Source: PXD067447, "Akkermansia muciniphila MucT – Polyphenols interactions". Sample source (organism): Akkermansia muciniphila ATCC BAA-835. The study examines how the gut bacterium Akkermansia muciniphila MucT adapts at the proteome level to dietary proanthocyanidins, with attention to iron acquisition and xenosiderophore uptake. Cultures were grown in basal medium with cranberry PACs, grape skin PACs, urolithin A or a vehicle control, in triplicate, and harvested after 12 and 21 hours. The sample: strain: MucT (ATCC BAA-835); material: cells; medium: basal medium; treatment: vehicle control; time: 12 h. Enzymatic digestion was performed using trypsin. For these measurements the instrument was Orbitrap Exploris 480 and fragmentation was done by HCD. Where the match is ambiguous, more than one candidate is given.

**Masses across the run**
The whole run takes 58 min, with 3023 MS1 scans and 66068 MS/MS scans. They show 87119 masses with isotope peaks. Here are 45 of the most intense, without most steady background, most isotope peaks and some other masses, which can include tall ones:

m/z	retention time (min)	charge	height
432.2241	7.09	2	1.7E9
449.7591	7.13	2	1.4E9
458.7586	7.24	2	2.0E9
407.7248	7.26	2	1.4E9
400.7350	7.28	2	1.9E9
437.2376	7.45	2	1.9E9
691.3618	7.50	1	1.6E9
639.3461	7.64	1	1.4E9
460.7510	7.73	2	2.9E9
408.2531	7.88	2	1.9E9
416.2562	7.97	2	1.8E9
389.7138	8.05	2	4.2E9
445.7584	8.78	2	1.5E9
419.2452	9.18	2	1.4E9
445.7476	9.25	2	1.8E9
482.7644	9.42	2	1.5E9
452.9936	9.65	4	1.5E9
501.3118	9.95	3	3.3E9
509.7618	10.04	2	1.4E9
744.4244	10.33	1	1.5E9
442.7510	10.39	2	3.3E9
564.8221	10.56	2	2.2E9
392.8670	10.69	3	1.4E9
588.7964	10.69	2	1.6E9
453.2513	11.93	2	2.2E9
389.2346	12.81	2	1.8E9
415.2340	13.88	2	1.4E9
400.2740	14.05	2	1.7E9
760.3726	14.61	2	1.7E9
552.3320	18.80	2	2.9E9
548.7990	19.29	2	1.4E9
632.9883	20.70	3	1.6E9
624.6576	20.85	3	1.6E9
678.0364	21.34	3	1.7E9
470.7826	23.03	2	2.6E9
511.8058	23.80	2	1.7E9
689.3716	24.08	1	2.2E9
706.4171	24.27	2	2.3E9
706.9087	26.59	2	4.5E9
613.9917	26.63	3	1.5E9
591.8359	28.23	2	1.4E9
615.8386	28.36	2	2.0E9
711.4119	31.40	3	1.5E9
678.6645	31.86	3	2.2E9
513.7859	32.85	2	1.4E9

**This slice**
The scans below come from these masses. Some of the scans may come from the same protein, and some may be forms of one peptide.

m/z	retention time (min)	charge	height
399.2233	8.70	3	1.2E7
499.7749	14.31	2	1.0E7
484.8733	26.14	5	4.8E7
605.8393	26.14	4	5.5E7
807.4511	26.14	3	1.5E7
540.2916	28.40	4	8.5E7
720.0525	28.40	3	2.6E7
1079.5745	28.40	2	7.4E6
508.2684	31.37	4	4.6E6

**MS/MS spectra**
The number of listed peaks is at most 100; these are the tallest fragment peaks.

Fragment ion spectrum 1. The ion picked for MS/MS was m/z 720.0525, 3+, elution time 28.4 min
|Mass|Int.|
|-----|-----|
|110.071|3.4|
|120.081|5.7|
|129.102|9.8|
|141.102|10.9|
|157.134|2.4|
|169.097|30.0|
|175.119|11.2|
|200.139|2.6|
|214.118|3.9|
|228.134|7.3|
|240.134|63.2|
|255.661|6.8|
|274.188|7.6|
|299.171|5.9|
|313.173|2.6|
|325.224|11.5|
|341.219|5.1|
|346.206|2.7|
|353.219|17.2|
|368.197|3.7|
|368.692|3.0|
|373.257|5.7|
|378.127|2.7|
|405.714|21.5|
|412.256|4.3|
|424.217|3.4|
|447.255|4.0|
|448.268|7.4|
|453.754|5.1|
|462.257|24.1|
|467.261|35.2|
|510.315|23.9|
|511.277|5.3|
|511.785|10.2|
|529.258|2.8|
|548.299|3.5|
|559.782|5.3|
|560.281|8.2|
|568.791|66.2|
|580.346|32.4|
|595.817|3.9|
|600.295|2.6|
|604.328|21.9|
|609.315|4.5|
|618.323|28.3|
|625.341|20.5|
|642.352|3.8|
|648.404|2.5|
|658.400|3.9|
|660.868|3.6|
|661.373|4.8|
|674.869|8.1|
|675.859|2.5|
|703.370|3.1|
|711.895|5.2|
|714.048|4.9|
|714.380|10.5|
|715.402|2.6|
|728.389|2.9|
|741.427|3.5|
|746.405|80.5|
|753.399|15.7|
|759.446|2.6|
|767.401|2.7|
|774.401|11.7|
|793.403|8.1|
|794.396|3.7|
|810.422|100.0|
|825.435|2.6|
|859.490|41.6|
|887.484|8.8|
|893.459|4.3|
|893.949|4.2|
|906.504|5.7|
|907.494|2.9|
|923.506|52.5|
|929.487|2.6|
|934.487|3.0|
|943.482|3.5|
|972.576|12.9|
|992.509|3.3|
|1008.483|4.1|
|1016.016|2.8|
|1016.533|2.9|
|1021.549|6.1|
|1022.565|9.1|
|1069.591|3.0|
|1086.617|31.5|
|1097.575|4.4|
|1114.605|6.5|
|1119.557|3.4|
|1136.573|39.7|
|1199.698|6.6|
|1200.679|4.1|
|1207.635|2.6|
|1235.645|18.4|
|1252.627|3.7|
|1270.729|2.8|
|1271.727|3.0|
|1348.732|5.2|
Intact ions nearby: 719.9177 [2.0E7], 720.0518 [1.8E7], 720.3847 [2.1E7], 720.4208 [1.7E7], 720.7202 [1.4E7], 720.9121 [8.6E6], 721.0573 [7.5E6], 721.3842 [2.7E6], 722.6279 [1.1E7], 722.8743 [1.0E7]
Fragment annotation:
175.119  y1 +R
274.188  y2 +V
373.257  y3 +V
510.315  y4 +H
255.661  y4²⁺
625.341  y5 +D
313.173  y5²⁺
753.399  y6 +Q
810.422  y7 +G
405.714  y7²⁺
923.506  y8 +L
462.257  y8²⁺
1022.565  y9 +V
511.785  y9²⁺
1252.627  y11 +DD
448.268  b3 +KYR
658.400  b5 +PL
759.446  b6 +T
1021.549  b8 +FD
511.277  b8²⁺
1136.573  b9 +D
568.791  b9²⁺
1235.645  b10 +V
618.323  b10²⁺
1348.732  b11 +L
674.869  b11²⁺
703.370  b12²⁺ +G
767.401  b13²⁺ +Q
893.459  b15²⁺ +DH
992.509  b17²⁺ +VV
368.197  y6-H2O²⁺
368.692  y6-NH3²⁺
793.403  y7-NH3
1119.557  b9-NH3
559.782  b9-H2O²⁺
560.281  b9-NH3²⁺
609.315  b10-H2O²⁺
714.048  p-H2O³⁺
714.380  p-NH3³⁺
299.171  internal LGQ
378.127  internal FDD
110.071  Imm-H
120.081  Imm-F
Shortlist:
1. KYRPLTFDDVLGQDHVVR | 0.99

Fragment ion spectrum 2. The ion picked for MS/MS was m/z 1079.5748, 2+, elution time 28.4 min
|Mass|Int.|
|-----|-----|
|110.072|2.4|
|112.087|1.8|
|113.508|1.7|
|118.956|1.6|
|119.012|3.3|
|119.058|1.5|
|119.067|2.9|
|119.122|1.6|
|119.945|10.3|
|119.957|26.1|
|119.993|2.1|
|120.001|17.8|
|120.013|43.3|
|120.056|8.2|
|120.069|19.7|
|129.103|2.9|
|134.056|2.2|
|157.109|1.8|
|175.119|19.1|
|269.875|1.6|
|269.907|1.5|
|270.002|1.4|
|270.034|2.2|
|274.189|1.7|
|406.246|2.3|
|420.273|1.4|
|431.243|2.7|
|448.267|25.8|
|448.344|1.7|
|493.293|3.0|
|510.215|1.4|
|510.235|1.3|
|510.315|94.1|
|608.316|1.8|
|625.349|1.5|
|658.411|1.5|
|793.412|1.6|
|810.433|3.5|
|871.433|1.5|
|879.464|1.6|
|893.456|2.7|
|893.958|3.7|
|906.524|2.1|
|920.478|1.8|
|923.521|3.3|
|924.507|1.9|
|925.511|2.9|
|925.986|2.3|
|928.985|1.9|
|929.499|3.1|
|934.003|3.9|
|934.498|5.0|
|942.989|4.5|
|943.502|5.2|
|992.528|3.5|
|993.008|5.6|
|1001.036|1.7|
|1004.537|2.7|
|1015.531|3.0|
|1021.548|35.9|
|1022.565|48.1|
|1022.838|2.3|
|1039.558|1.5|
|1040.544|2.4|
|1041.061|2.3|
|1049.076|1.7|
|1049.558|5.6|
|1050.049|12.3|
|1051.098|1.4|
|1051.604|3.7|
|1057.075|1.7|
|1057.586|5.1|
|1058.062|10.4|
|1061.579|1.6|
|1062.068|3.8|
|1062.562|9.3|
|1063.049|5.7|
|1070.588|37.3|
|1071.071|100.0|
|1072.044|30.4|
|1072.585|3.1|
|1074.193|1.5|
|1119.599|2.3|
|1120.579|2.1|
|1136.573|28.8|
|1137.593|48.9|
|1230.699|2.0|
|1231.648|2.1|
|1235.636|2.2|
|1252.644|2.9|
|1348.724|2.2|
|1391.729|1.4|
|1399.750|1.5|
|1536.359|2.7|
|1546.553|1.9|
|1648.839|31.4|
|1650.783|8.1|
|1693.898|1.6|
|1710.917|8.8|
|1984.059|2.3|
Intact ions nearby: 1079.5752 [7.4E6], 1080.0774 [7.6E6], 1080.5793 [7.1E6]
The same neutral mass as scan 1, in a different charge state and at about the same time. Shared peaks include that scan's y1, y2, y4, y5, y7, y8, y9 and y11.
Fragment annotation:
175.119  y1 +R
274.189  y2 +V
510.315  y4 +HV
625.349  y5 +D
810.433  y7 +GQ
923.521  y8 +L
1022.565  y9 +V
1137.593  y10 +D
1252.644  y11 +D
934.003  y16²⁺
1015.531  y17²⁺ +Y
448.267  b3 +KYR
658.411  b5 +PL
906.524  b7 +TF
1021.548  b8 +D
1136.573  b9 +D
1235.636  b10 +V
1348.724  b11 +L
1648.839  b14 +GQD
893.456  b15²⁺ +H
942.989  b16²⁺ +V
1984.059  b17 +V
992.528  b17²⁺
157.109  y1-H2O
493.293  y4-NH3
608.316  y5-NH3
1119.599  y10-H2O
1120.579  y10-NH3
431.243  b3-NH3
1004.537  b8-NH3
420.273  a3
1070.588  p-H2O²⁺
1071.071  p-NH3²⁺
110.072  Imm-H
112.087  Imm-R-NH3
893.958  b15²⁺ 13C
934.498  y16²⁺ 13C
Shortlist:
1. KYRPLTFDDVLGQDHVVR | 0.99

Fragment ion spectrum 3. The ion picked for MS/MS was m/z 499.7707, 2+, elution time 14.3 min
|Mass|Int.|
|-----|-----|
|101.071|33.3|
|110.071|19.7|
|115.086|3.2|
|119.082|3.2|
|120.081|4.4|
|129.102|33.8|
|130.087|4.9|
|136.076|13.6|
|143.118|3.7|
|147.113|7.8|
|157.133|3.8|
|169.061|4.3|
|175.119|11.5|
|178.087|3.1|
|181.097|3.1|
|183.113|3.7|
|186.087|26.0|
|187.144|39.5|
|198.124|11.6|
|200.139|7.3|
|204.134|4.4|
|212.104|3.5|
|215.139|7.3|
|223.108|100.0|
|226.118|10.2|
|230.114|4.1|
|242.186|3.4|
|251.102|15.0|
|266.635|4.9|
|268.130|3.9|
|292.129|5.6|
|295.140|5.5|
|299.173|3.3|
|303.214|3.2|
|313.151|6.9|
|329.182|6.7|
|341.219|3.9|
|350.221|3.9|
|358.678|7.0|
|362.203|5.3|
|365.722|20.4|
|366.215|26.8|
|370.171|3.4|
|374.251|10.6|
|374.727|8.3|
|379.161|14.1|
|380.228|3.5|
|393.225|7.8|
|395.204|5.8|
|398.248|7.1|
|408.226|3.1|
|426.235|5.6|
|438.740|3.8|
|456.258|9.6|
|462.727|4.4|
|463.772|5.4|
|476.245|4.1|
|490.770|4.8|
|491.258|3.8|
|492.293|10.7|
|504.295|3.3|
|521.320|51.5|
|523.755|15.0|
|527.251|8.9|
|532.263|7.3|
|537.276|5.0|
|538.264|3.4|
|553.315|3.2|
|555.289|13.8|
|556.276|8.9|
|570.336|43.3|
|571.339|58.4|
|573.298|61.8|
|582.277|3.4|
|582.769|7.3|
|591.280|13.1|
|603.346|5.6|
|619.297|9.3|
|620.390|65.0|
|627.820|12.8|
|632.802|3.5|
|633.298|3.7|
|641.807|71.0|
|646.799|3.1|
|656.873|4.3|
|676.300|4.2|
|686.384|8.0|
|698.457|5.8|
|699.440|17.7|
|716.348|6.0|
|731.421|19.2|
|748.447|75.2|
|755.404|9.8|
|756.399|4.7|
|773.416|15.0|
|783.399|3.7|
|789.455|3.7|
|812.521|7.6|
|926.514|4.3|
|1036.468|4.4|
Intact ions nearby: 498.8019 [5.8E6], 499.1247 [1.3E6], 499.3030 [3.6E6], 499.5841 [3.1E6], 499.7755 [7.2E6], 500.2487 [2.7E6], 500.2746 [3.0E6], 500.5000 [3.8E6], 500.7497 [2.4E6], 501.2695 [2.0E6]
Fragment annotation:
147.113  y1 +K
303.214  y2 +R
374.251  y3 +A
521.320  y4 +F
620.390  y5 +V
748.447  y6 +Q
374.727  y6²⁺
456.258  y7²⁺ +Y
251.102  b2 +SY
379.161  b3 +Q
129.102  y1-H2O
130.087  y1-NH3
504.295  y4-NH3
731.421  y6-NH3
366.215  y6-NH3²⁺
223.108  a2
490.770  p-H2O²⁺
491.258  p-NH3²⁺
538.264  internal YQVF
101.071  Imm-Q
120.081  Imm-F
136.076  Imm-Y
Shortlist:
1. SYQVFARK | 0.90
Probably mixed in: DRAGFEVRDVHPSHYGR/4 at m/z 500.25, with y1 175.119, y3 395.204, y4 532.263, y5 619.297, y6 716.348

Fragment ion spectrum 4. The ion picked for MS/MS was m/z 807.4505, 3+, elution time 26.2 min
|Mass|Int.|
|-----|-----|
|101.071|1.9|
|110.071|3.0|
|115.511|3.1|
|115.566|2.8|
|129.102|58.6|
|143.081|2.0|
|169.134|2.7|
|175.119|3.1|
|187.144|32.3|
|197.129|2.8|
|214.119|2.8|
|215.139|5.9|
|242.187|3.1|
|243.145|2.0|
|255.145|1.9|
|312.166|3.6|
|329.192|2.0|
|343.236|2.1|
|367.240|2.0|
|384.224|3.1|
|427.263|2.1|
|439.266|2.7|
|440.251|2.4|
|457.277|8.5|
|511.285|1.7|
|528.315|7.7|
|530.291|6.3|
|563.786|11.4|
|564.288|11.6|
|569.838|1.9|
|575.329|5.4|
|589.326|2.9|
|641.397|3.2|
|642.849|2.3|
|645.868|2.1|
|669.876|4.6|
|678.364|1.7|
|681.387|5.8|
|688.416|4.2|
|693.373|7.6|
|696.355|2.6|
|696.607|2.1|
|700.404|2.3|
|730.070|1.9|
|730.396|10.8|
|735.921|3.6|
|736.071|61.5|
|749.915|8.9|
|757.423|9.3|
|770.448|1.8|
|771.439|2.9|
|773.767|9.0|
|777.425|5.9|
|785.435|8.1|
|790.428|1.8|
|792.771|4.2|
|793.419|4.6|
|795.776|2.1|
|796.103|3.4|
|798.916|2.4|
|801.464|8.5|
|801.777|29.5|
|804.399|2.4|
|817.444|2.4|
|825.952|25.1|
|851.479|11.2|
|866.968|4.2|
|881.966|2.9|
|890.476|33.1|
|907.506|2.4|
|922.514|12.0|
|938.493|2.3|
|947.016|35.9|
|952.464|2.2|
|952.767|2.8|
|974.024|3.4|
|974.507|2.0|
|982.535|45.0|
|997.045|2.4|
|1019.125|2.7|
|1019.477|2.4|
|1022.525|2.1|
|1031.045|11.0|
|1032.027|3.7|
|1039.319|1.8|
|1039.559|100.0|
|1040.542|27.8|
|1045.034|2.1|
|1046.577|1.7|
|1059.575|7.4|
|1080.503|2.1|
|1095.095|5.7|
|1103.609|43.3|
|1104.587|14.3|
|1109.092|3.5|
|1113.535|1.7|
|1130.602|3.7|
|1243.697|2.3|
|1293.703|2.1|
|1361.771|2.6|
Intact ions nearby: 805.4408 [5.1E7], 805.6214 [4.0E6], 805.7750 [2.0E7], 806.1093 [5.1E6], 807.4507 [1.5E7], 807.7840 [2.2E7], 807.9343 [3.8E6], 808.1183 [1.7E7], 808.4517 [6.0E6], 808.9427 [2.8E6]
Fragment annotation:
175.119  y1 +R
329.192  y3 +GP
575.329  y5 +FV
688.416  y6 +L
851.479  y7 +Y
922.514  y8 +A
1059.575  y9 +H
530.291  y9²⁺
1130.602  y10 +A
1243.697  y11 +L
700.404  y12²⁺ +R
757.423  y13²⁺ +N
825.952  y14²⁺ +H
890.476  y15²⁺ +E
947.016  y16²⁺ +I
982.535  y17²⁺ +A
1039.559  y18²⁺ +N
693.373  y18³⁺
1103.609  y19²⁺ +K
736.071  y19³⁺
773.767  y20³⁺ +L
215.139  b2 +TL
343.236  b3 +K
457.277  b4 +N
528.315  b5 +A
641.397  b6 +I
770.448  b7 +E
907.506  b8 +H
589.326  b10²⁺ +NR
645.868  b11²⁺ +L
1361.771  b12 +A
681.387  b12²⁺
749.915  b13²⁺ +H
785.435  b14²⁺ +A
866.968  b15²⁺ +Y
997.045  b17²⁺ +LF
1046.577  b18²⁺ +V
255.145  y2-NH3
312.166  y3-NH3
817.444  y14-NH3²⁺
881.966  y15-NH3²⁺
974.024  y17-NH3²⁺
1031.045  y18-NH3²⁺
1095.095  y19-NH3²⁺
197.129  b2-H2O
439.266  b4-H2O
440.251  b4-NH3
187.144  a2
801.777  p-NH3³⁺
242.187  internal LK
243.145  internal KN
427.263  internal LKNA
110.071  Imm-H
Shortlist:
1. TLKNAIEHNRLAHAYLFVGPR | 0.99

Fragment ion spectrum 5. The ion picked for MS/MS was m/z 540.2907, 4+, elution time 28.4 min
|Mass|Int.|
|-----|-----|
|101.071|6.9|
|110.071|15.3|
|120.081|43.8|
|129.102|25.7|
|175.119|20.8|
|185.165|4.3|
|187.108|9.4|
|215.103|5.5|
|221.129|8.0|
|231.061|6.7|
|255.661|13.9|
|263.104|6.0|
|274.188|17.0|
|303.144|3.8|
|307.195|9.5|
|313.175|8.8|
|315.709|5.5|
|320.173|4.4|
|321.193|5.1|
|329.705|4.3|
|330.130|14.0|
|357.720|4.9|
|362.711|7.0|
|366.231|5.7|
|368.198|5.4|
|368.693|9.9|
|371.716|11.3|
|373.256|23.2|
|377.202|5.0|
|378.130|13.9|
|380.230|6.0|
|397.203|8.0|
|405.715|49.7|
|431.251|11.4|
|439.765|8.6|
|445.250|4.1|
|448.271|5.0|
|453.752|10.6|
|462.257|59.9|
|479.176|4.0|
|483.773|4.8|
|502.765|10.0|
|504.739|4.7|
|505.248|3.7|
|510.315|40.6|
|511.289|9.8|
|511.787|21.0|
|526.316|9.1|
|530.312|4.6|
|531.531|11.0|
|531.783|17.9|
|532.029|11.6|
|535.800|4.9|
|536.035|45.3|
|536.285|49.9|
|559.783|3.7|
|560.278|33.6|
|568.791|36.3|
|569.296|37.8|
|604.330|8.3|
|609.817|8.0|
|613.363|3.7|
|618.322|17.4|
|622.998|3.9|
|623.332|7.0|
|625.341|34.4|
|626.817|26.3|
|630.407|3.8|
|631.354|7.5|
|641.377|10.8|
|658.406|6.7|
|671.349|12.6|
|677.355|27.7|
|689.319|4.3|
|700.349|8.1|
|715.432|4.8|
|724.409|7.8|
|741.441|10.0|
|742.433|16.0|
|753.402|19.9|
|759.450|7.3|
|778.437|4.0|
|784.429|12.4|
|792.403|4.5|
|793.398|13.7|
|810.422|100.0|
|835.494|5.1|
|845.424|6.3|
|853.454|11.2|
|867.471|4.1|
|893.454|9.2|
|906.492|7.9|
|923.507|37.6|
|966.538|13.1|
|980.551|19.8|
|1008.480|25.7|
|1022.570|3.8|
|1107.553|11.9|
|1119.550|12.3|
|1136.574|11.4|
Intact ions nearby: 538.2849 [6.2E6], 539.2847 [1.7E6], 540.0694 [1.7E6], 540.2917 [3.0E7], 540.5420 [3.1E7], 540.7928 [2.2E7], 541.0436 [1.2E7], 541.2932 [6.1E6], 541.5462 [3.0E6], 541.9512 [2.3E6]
Same neutral mass as scan 2, in a different charge state and at about the same time. Recurring here: scan 2's b15²⁺, y1, y2, y4, y5, y7, y8 and y9.
Fragment annotation:
175.119  y1 +R
274.188  y2 +V
373.256  y3 +V
510.315  y4 +H
255.661  y4²⁺
625.341  y5 +D
313.175  y5²⁺
753.402  y6 +Q
377.202  y6²⁺
810.422  y7 +G
405.715  y7²⁺
923.507  y8 +L
462.257  y8²⁺
1022.570  y9 +V
511.787  y9²⁺
626.817  y11²⁺ +DD
700.349  y12²⁺ +F
622.998  y16³⁺
677.355  y17³⁺ +Y
448.271  b3 +KYR
658.406  b5 +PL
329.705  b5²⁺
759.450  b6 +T
380.230  b6²⁺
1136.574  b9 +FDD
568.791  b9²⁺
618.322  b10²⁺ +V
893.454  b15²⁺
368.198  y6-H2O²⁺
368.693  y6-NH3²⁺
792.403  y7-H2O
793.398  y7-NH3
397.203  y7-NH3²⁺
641.377  b5-NH3
321.193  b5-NH3²⁺
741.441  b6-H2O
742.433  b6-NH3
371.716  b6-NH3²⁺
445.250  b7-NH3²⁺
502.765  b8-NH3²⁺
1119.550  b9-NH3
559.783  b9-H2O²⁺
560.278  b9-NH3²⁺
609.817  b10-NH3²⁺
630.407  a5
536.035  p-NH3⁴⁺
187.108  internal DV-CO
215.103  internal DV
231.061  internal DD
263.104  internal FD
320.173  internal YR
330.130  internal DDV
378.130  internal FDD
479.176  internal TFDD
530.312  internal YRPL
689.319  internal PLTFDD
101.071  Imm-Q
110.071  Imm-H
120.081  Imm-F
536.285  p-NH3⁴⁺ 13C
569.296  b9²⁺ 13C
623.332  y16³⁺ 13C
Shortlist:
1. KYRPLTFDDVLGQDHVVR | 0.99

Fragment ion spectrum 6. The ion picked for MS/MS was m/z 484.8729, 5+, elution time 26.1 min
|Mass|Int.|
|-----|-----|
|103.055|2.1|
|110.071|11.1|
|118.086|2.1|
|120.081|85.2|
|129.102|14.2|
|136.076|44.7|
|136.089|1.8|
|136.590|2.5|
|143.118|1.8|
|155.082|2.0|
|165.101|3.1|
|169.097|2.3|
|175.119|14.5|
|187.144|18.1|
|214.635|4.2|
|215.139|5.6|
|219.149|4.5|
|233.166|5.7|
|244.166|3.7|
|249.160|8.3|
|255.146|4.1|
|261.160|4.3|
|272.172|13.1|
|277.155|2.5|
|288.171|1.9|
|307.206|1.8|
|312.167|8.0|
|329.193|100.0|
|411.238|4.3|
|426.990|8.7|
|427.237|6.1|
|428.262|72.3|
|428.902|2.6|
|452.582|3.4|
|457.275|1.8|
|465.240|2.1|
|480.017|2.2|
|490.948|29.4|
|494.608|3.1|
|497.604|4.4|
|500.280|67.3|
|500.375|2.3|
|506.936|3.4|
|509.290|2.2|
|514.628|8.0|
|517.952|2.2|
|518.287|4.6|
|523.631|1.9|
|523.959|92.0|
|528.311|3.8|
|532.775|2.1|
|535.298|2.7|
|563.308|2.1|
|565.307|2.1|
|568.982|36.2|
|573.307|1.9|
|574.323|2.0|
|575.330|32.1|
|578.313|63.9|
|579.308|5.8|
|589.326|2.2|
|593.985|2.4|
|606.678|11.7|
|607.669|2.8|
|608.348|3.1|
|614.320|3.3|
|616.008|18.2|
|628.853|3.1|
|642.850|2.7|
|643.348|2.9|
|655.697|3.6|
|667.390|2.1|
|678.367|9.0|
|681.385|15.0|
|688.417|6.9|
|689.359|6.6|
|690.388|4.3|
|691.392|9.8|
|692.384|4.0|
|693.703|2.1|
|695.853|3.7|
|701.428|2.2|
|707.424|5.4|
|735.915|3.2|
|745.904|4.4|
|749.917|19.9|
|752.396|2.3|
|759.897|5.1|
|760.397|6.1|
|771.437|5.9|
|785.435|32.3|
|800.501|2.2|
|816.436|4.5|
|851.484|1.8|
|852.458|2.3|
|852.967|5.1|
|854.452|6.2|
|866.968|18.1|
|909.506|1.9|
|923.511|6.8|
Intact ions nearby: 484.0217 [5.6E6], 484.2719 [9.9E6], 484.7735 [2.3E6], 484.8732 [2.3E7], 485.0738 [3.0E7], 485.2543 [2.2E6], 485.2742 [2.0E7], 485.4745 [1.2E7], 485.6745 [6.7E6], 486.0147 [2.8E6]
Same neutral mass as scan 4, at another charge and at about the same time. Shared peaks include scan 4's b13²⁺, b14²⁺, b15²⁺, y1, y3, y5, y6 and y7.
Fragment annotation:
175.119  y1 +R
272.172  y2 +P
136.590  y2²⁺
329.193  y3 +G
165.101  y3²⁺
428.262  y4 +V
214.635  y4²⁺
575.330  y5 +F
288.171  y5²⁺
688.417  y6 +L
851.484  y7 +Y
593.985  y15³⁺
215.139  b2 +TL
457.275  b4 +KN
528.311  b5 +A
589.326  b10²⁺
681.385  b12²⁺ +LA
749.917  b13²⁺ +H
500.280  b13³⁺
785.435  b14²⁺ +A
523.959  b14³⁺
866.968  b15²⁺ +Y
578.313  b15³⁺
923.511  b16²⁺ +L
616.008  b16³⁺
255.146  y2-NH3
312.167  y3-NH3
411.238  y4-NH3
187.144  a2
155.082  internal GP
233.166  internal LF-CO
249.160  internal YL-CO
261.160  internal LF
277.155  internal YL
110.071  Imm-H
120.081  Imm-F
136.076  Imm-Y
Shortlist:
1. TLKNAIEHNRLAHAYLFVGPR | 0.99

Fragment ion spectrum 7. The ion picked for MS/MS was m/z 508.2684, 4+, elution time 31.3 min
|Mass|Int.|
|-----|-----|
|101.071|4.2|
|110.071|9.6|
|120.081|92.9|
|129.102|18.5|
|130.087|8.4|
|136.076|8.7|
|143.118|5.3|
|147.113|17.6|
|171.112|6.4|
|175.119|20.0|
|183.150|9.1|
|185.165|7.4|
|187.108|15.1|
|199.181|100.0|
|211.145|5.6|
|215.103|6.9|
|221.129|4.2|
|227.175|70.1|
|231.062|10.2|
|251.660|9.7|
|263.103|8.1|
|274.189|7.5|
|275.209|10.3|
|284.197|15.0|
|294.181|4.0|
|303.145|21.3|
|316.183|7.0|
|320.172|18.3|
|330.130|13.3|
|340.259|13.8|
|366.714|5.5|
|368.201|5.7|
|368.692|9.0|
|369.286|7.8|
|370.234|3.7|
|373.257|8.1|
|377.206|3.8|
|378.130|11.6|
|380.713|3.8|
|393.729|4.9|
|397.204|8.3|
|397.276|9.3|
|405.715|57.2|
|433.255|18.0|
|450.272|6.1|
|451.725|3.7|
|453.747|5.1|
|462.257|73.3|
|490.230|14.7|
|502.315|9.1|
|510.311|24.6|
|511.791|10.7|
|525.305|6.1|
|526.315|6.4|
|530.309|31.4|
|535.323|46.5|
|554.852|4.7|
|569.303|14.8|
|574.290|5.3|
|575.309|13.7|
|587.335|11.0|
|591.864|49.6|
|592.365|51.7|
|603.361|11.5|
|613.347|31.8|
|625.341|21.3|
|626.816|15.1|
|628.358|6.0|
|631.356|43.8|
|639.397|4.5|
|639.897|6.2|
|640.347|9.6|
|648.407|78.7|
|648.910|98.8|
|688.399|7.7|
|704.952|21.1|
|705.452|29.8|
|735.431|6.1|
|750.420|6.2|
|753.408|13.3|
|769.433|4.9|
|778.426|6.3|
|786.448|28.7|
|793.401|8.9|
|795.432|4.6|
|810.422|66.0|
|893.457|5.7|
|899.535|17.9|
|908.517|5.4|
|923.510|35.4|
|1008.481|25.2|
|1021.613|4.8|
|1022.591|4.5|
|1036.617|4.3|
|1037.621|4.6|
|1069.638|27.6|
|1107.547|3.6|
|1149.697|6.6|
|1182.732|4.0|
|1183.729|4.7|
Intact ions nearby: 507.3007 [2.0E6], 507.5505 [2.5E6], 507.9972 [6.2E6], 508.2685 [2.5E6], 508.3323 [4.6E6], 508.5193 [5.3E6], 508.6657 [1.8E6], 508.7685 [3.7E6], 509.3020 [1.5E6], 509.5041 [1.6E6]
Against scan 5, this peptide measures about 128.09 Da lighter. The peaks in common include that scan's y6, y6²⁺, y7, y7²⁺, y8, y8²⁺, y9²⁺ and y11²⁺. Moved by the same mass, divided by the ion's charge: scan 5's b5 to 530.309 (b4 here), b6 to 631.356 (b5 here), b6²⁺ to 316.183 (b5²⁺ here), b9 to 1008.481 (b8 here).
Fragment annotation:
175.119  y1 +R
274.189  y2 +V
373.257  y3 +V
510.311  y4 +H
625.341  y5 +D
753.408  y6 +Q
377.206  y6²⁺
810.422  y7 +G
405.715  y7²⁺
923.510  y8 +L
462.257  y8²⁺
511.791  y9²⁺ +V
569.303  y10²⁺ +D
626.816  y11²⁺ +D
320.172  b2 +YR
530.309  b4 +PL
631.356  b5 +T
316.183  b5²⁺
778.426  b6 +F
893.457  b7 +D
1008.481  b8 +D
1107.547  b9 +V
368.201  y6-H2O²⁺
368.692  y6-NH3²⁺
793.401  y7-NH3
397.204  y7-NH3²⁺
453.747  y8-NH3²⁺
303.145  b2-NH3
613.347  b5-H2O
380.713  b6-H2O²⁺
502.315  a4
603.361  a5
143.118  internal LG-CO
171.112  internal LG
183.150  internal PL-CO
187.108  internal DV-CO
211.145  internal PL
215.103  internal DV
231.062  internal DD
263.103  internal FD
330.130  internal DDV
378.130  internal FDD
574.290  internal PLTFD
101.071  Imm-Q
110.071  Imm-H
120.081  Imm-F
136.076  Imm-Y
Shortlist:
1. YRPLTFDDVLGQDHVVR | 0.99
Probably mixed in: ILLLGILPREEKK/3 at m/z 508.00, with y1 147.113, b2 227.175, y2 275.209, b3 340.259, y6 786.448, y7 899.535, y9 1069.638

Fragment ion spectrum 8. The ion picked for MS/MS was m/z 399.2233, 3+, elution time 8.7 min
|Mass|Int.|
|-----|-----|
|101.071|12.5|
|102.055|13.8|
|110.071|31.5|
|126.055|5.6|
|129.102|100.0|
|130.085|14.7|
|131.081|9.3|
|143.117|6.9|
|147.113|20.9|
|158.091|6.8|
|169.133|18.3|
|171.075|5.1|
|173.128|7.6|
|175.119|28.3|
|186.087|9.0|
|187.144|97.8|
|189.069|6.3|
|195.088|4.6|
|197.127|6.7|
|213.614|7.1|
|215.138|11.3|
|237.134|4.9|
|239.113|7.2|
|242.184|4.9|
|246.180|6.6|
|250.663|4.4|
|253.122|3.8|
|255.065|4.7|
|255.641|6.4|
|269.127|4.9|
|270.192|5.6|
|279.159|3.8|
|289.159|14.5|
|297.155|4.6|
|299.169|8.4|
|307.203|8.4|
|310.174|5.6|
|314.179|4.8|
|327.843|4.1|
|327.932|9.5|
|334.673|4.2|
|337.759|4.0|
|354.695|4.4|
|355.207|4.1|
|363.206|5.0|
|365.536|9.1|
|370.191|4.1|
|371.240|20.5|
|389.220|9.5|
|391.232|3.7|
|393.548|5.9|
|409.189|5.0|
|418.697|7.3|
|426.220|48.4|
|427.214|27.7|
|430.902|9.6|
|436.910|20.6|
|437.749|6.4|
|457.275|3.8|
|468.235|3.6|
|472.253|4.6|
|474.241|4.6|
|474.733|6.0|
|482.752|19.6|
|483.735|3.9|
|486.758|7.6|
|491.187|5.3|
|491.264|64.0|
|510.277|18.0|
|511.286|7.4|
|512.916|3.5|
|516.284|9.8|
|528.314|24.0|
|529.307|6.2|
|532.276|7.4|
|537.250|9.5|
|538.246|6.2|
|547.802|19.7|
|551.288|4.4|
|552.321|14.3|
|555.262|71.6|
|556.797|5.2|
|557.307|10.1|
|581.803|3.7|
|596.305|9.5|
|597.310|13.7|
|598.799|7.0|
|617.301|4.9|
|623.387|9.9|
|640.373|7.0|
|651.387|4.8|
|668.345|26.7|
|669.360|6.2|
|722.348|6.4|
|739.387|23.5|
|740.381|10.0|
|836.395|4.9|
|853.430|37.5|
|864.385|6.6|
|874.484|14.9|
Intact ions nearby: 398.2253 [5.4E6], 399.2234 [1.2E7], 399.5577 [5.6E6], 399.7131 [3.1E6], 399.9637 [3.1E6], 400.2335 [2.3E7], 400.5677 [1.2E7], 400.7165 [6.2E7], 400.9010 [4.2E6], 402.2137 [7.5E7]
Relative to scan 6, the neutral mass is about 1224.68 Da lighter. Recurring here: that scan's b2, b4, b5 and y1.
Fragment annotation:
175.119  y1 +R
289.159  y2 +N
426.220  y3 +H
213.614  y3²⁺
555.262  y4 +E
668.345  y5 +I
334.673  y5²⁺
739.387  y6 +A
370.191  y6²⁺
853.430  y7 +N
427.214  y7²⁺
491.264  y8²⁺ +K
327.843  y8³⁺
547.802  y9²⁺ +L
365.536  y9³⁺
215.138  b2 +TL
457.275  b4 +KN
528.314  b5 +A
158.091  y1-NH3
409.189  y3-NH3
537.250  y4-H2O
269.127  y4-H2O²⁺
722.348  y6-NH3
836.395  y7-NH3
418.697  y7-NH3²⁺
482.752  y8-NH3²⁺
197.127  b2-H2O
511.286  b5-NH3
623.387  b6-H2O
187.144  a2
393.548  p-NH3³⁺
186.087  internal NA
242.184  internal LK
299.169  internal NAI
314.179  internal KNA
102.055  Imm-E
110.071  Imm-H
Shortlist:
1. TLKNAIEHNR | 0.99

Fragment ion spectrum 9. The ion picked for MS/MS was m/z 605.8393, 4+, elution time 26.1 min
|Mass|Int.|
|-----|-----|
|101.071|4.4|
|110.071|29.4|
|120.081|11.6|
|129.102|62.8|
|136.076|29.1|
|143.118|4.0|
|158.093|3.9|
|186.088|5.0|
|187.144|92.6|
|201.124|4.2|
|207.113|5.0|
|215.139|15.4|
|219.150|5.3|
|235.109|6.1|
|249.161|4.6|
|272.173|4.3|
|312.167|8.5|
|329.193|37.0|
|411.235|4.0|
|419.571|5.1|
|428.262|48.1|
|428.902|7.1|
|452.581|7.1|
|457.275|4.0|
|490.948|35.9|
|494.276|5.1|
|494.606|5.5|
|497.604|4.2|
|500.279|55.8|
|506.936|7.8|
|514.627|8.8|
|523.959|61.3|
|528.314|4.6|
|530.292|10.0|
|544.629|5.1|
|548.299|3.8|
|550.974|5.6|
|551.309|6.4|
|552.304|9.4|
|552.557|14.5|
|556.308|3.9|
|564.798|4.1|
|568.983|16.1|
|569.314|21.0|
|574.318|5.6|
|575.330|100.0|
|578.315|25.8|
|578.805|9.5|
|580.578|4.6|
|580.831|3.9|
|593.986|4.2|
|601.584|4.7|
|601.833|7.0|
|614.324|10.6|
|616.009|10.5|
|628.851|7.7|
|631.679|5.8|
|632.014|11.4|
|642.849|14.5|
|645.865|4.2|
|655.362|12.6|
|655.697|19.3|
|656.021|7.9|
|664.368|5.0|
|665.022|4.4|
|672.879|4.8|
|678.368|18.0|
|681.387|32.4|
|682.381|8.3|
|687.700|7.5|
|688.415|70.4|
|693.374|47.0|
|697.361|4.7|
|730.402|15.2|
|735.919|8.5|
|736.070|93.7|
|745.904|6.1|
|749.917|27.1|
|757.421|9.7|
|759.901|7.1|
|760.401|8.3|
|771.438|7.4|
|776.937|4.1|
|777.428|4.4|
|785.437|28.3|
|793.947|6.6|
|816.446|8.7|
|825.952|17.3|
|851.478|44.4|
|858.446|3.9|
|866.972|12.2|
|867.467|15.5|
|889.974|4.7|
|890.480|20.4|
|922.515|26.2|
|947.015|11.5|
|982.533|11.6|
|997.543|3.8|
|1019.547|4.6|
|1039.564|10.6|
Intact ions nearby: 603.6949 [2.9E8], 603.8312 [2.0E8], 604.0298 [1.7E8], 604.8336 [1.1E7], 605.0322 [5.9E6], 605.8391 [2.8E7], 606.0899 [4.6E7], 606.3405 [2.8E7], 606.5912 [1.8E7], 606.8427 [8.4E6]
The same neutral mass as scan 6, in a different charge state and at about the same time. Recurring here: scan 6's b16³⁺, y2, y3, y4, y5, y6, y7 and y15³⁺.
Fragment annotation:
272.173  y2 +PR
329.193  y3 +G
428.262  y4 +V
575.330  y5 +F
688.415  y6 +L
851.478  y7 +Y
922.515  y8 +A
530.292  y9²⁺ +H
757.421  y13²⁺
825.952  y14²⁺ +H
550.974  y14³⁺
890.480  y15²⁺ +E
593.986  y15³⁺
947.015  y16²⁺ +I
631.679  y16³⁺
982.533  y17²⁺ +A
655.362  y17³⁺
1039.564  y18²⁺ +N
693.374  y18³⁺
736.070  y19³⁺ +K
552.304  y19⁴⁺
580.578  y20⁴⁺ +L
215.139  b2 +TL
457.275  b4 +KN
528.314  b5 +A
645.865  b11²⁺
681.387  b12²⁺ +A
749.917  b13²⁺ +H
500.279  b13³⁺
785.437  b14²⁺ +A
523.959  b14³⁺
866.972  b15²⁺ +Y
578.315  b15³⁺
616.009  b16³⁺ +L
158.093  y1-NH3
312.167  y3-NH3
411.235  y4-NH3
672.879  b12-NH3²⁺
858.446  b15-NH3²⁺
187.144  a2
601.584  p-NH3⁴⁺
186.088  internal NA
207.113  internal AY-CO
235.109  internal AY
110.071  Imm-H
120.081  Imm-F
136.076  Imm-Y
551.309  y14³⁺ 13C
552.557  y19⁴⁺ 13C
580.831  y20⁴⁺ 13C
601.833  p-NH3⁴⁺ 13C
632.014  y16³⁺ 13C
655.697  y17³⁺ 13C
867.467  b15²⁺ 13C
Shortlist:
1. TLKNAIEHNRLAHAYLFVGPR | 0.99

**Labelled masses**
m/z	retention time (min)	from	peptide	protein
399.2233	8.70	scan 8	TLKNAIEHNR	dnaX
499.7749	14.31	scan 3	SYQVFARK	dnaX
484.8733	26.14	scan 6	TLKNAIEHNRLAHAYLFVGPR	dnaX
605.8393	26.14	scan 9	TLKNAIEHNRLAHAYLFVGPR	dnaX
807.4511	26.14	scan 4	TLKNAIEHNRLAHAYLFVGPR	dnaX
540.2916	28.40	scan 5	KYRPLTFDDVLGQDHVVR	dnaX
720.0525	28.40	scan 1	KYRPLTFDDVLGQDHVVR	dnaX
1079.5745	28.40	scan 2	KYRPLTFDDVLGQDHVVR	dnaX
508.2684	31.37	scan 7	YRPLTFDDVLGQDHVVR	dnaX

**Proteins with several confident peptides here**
- Scans 1, 2, 3, 4, 5, 6, 7, 8 and 9: 5 peptides of DNA polymerase III subunit gamma/tau (dnaX, B2URG8). These scans cover residues 2-47 of its 732 residues.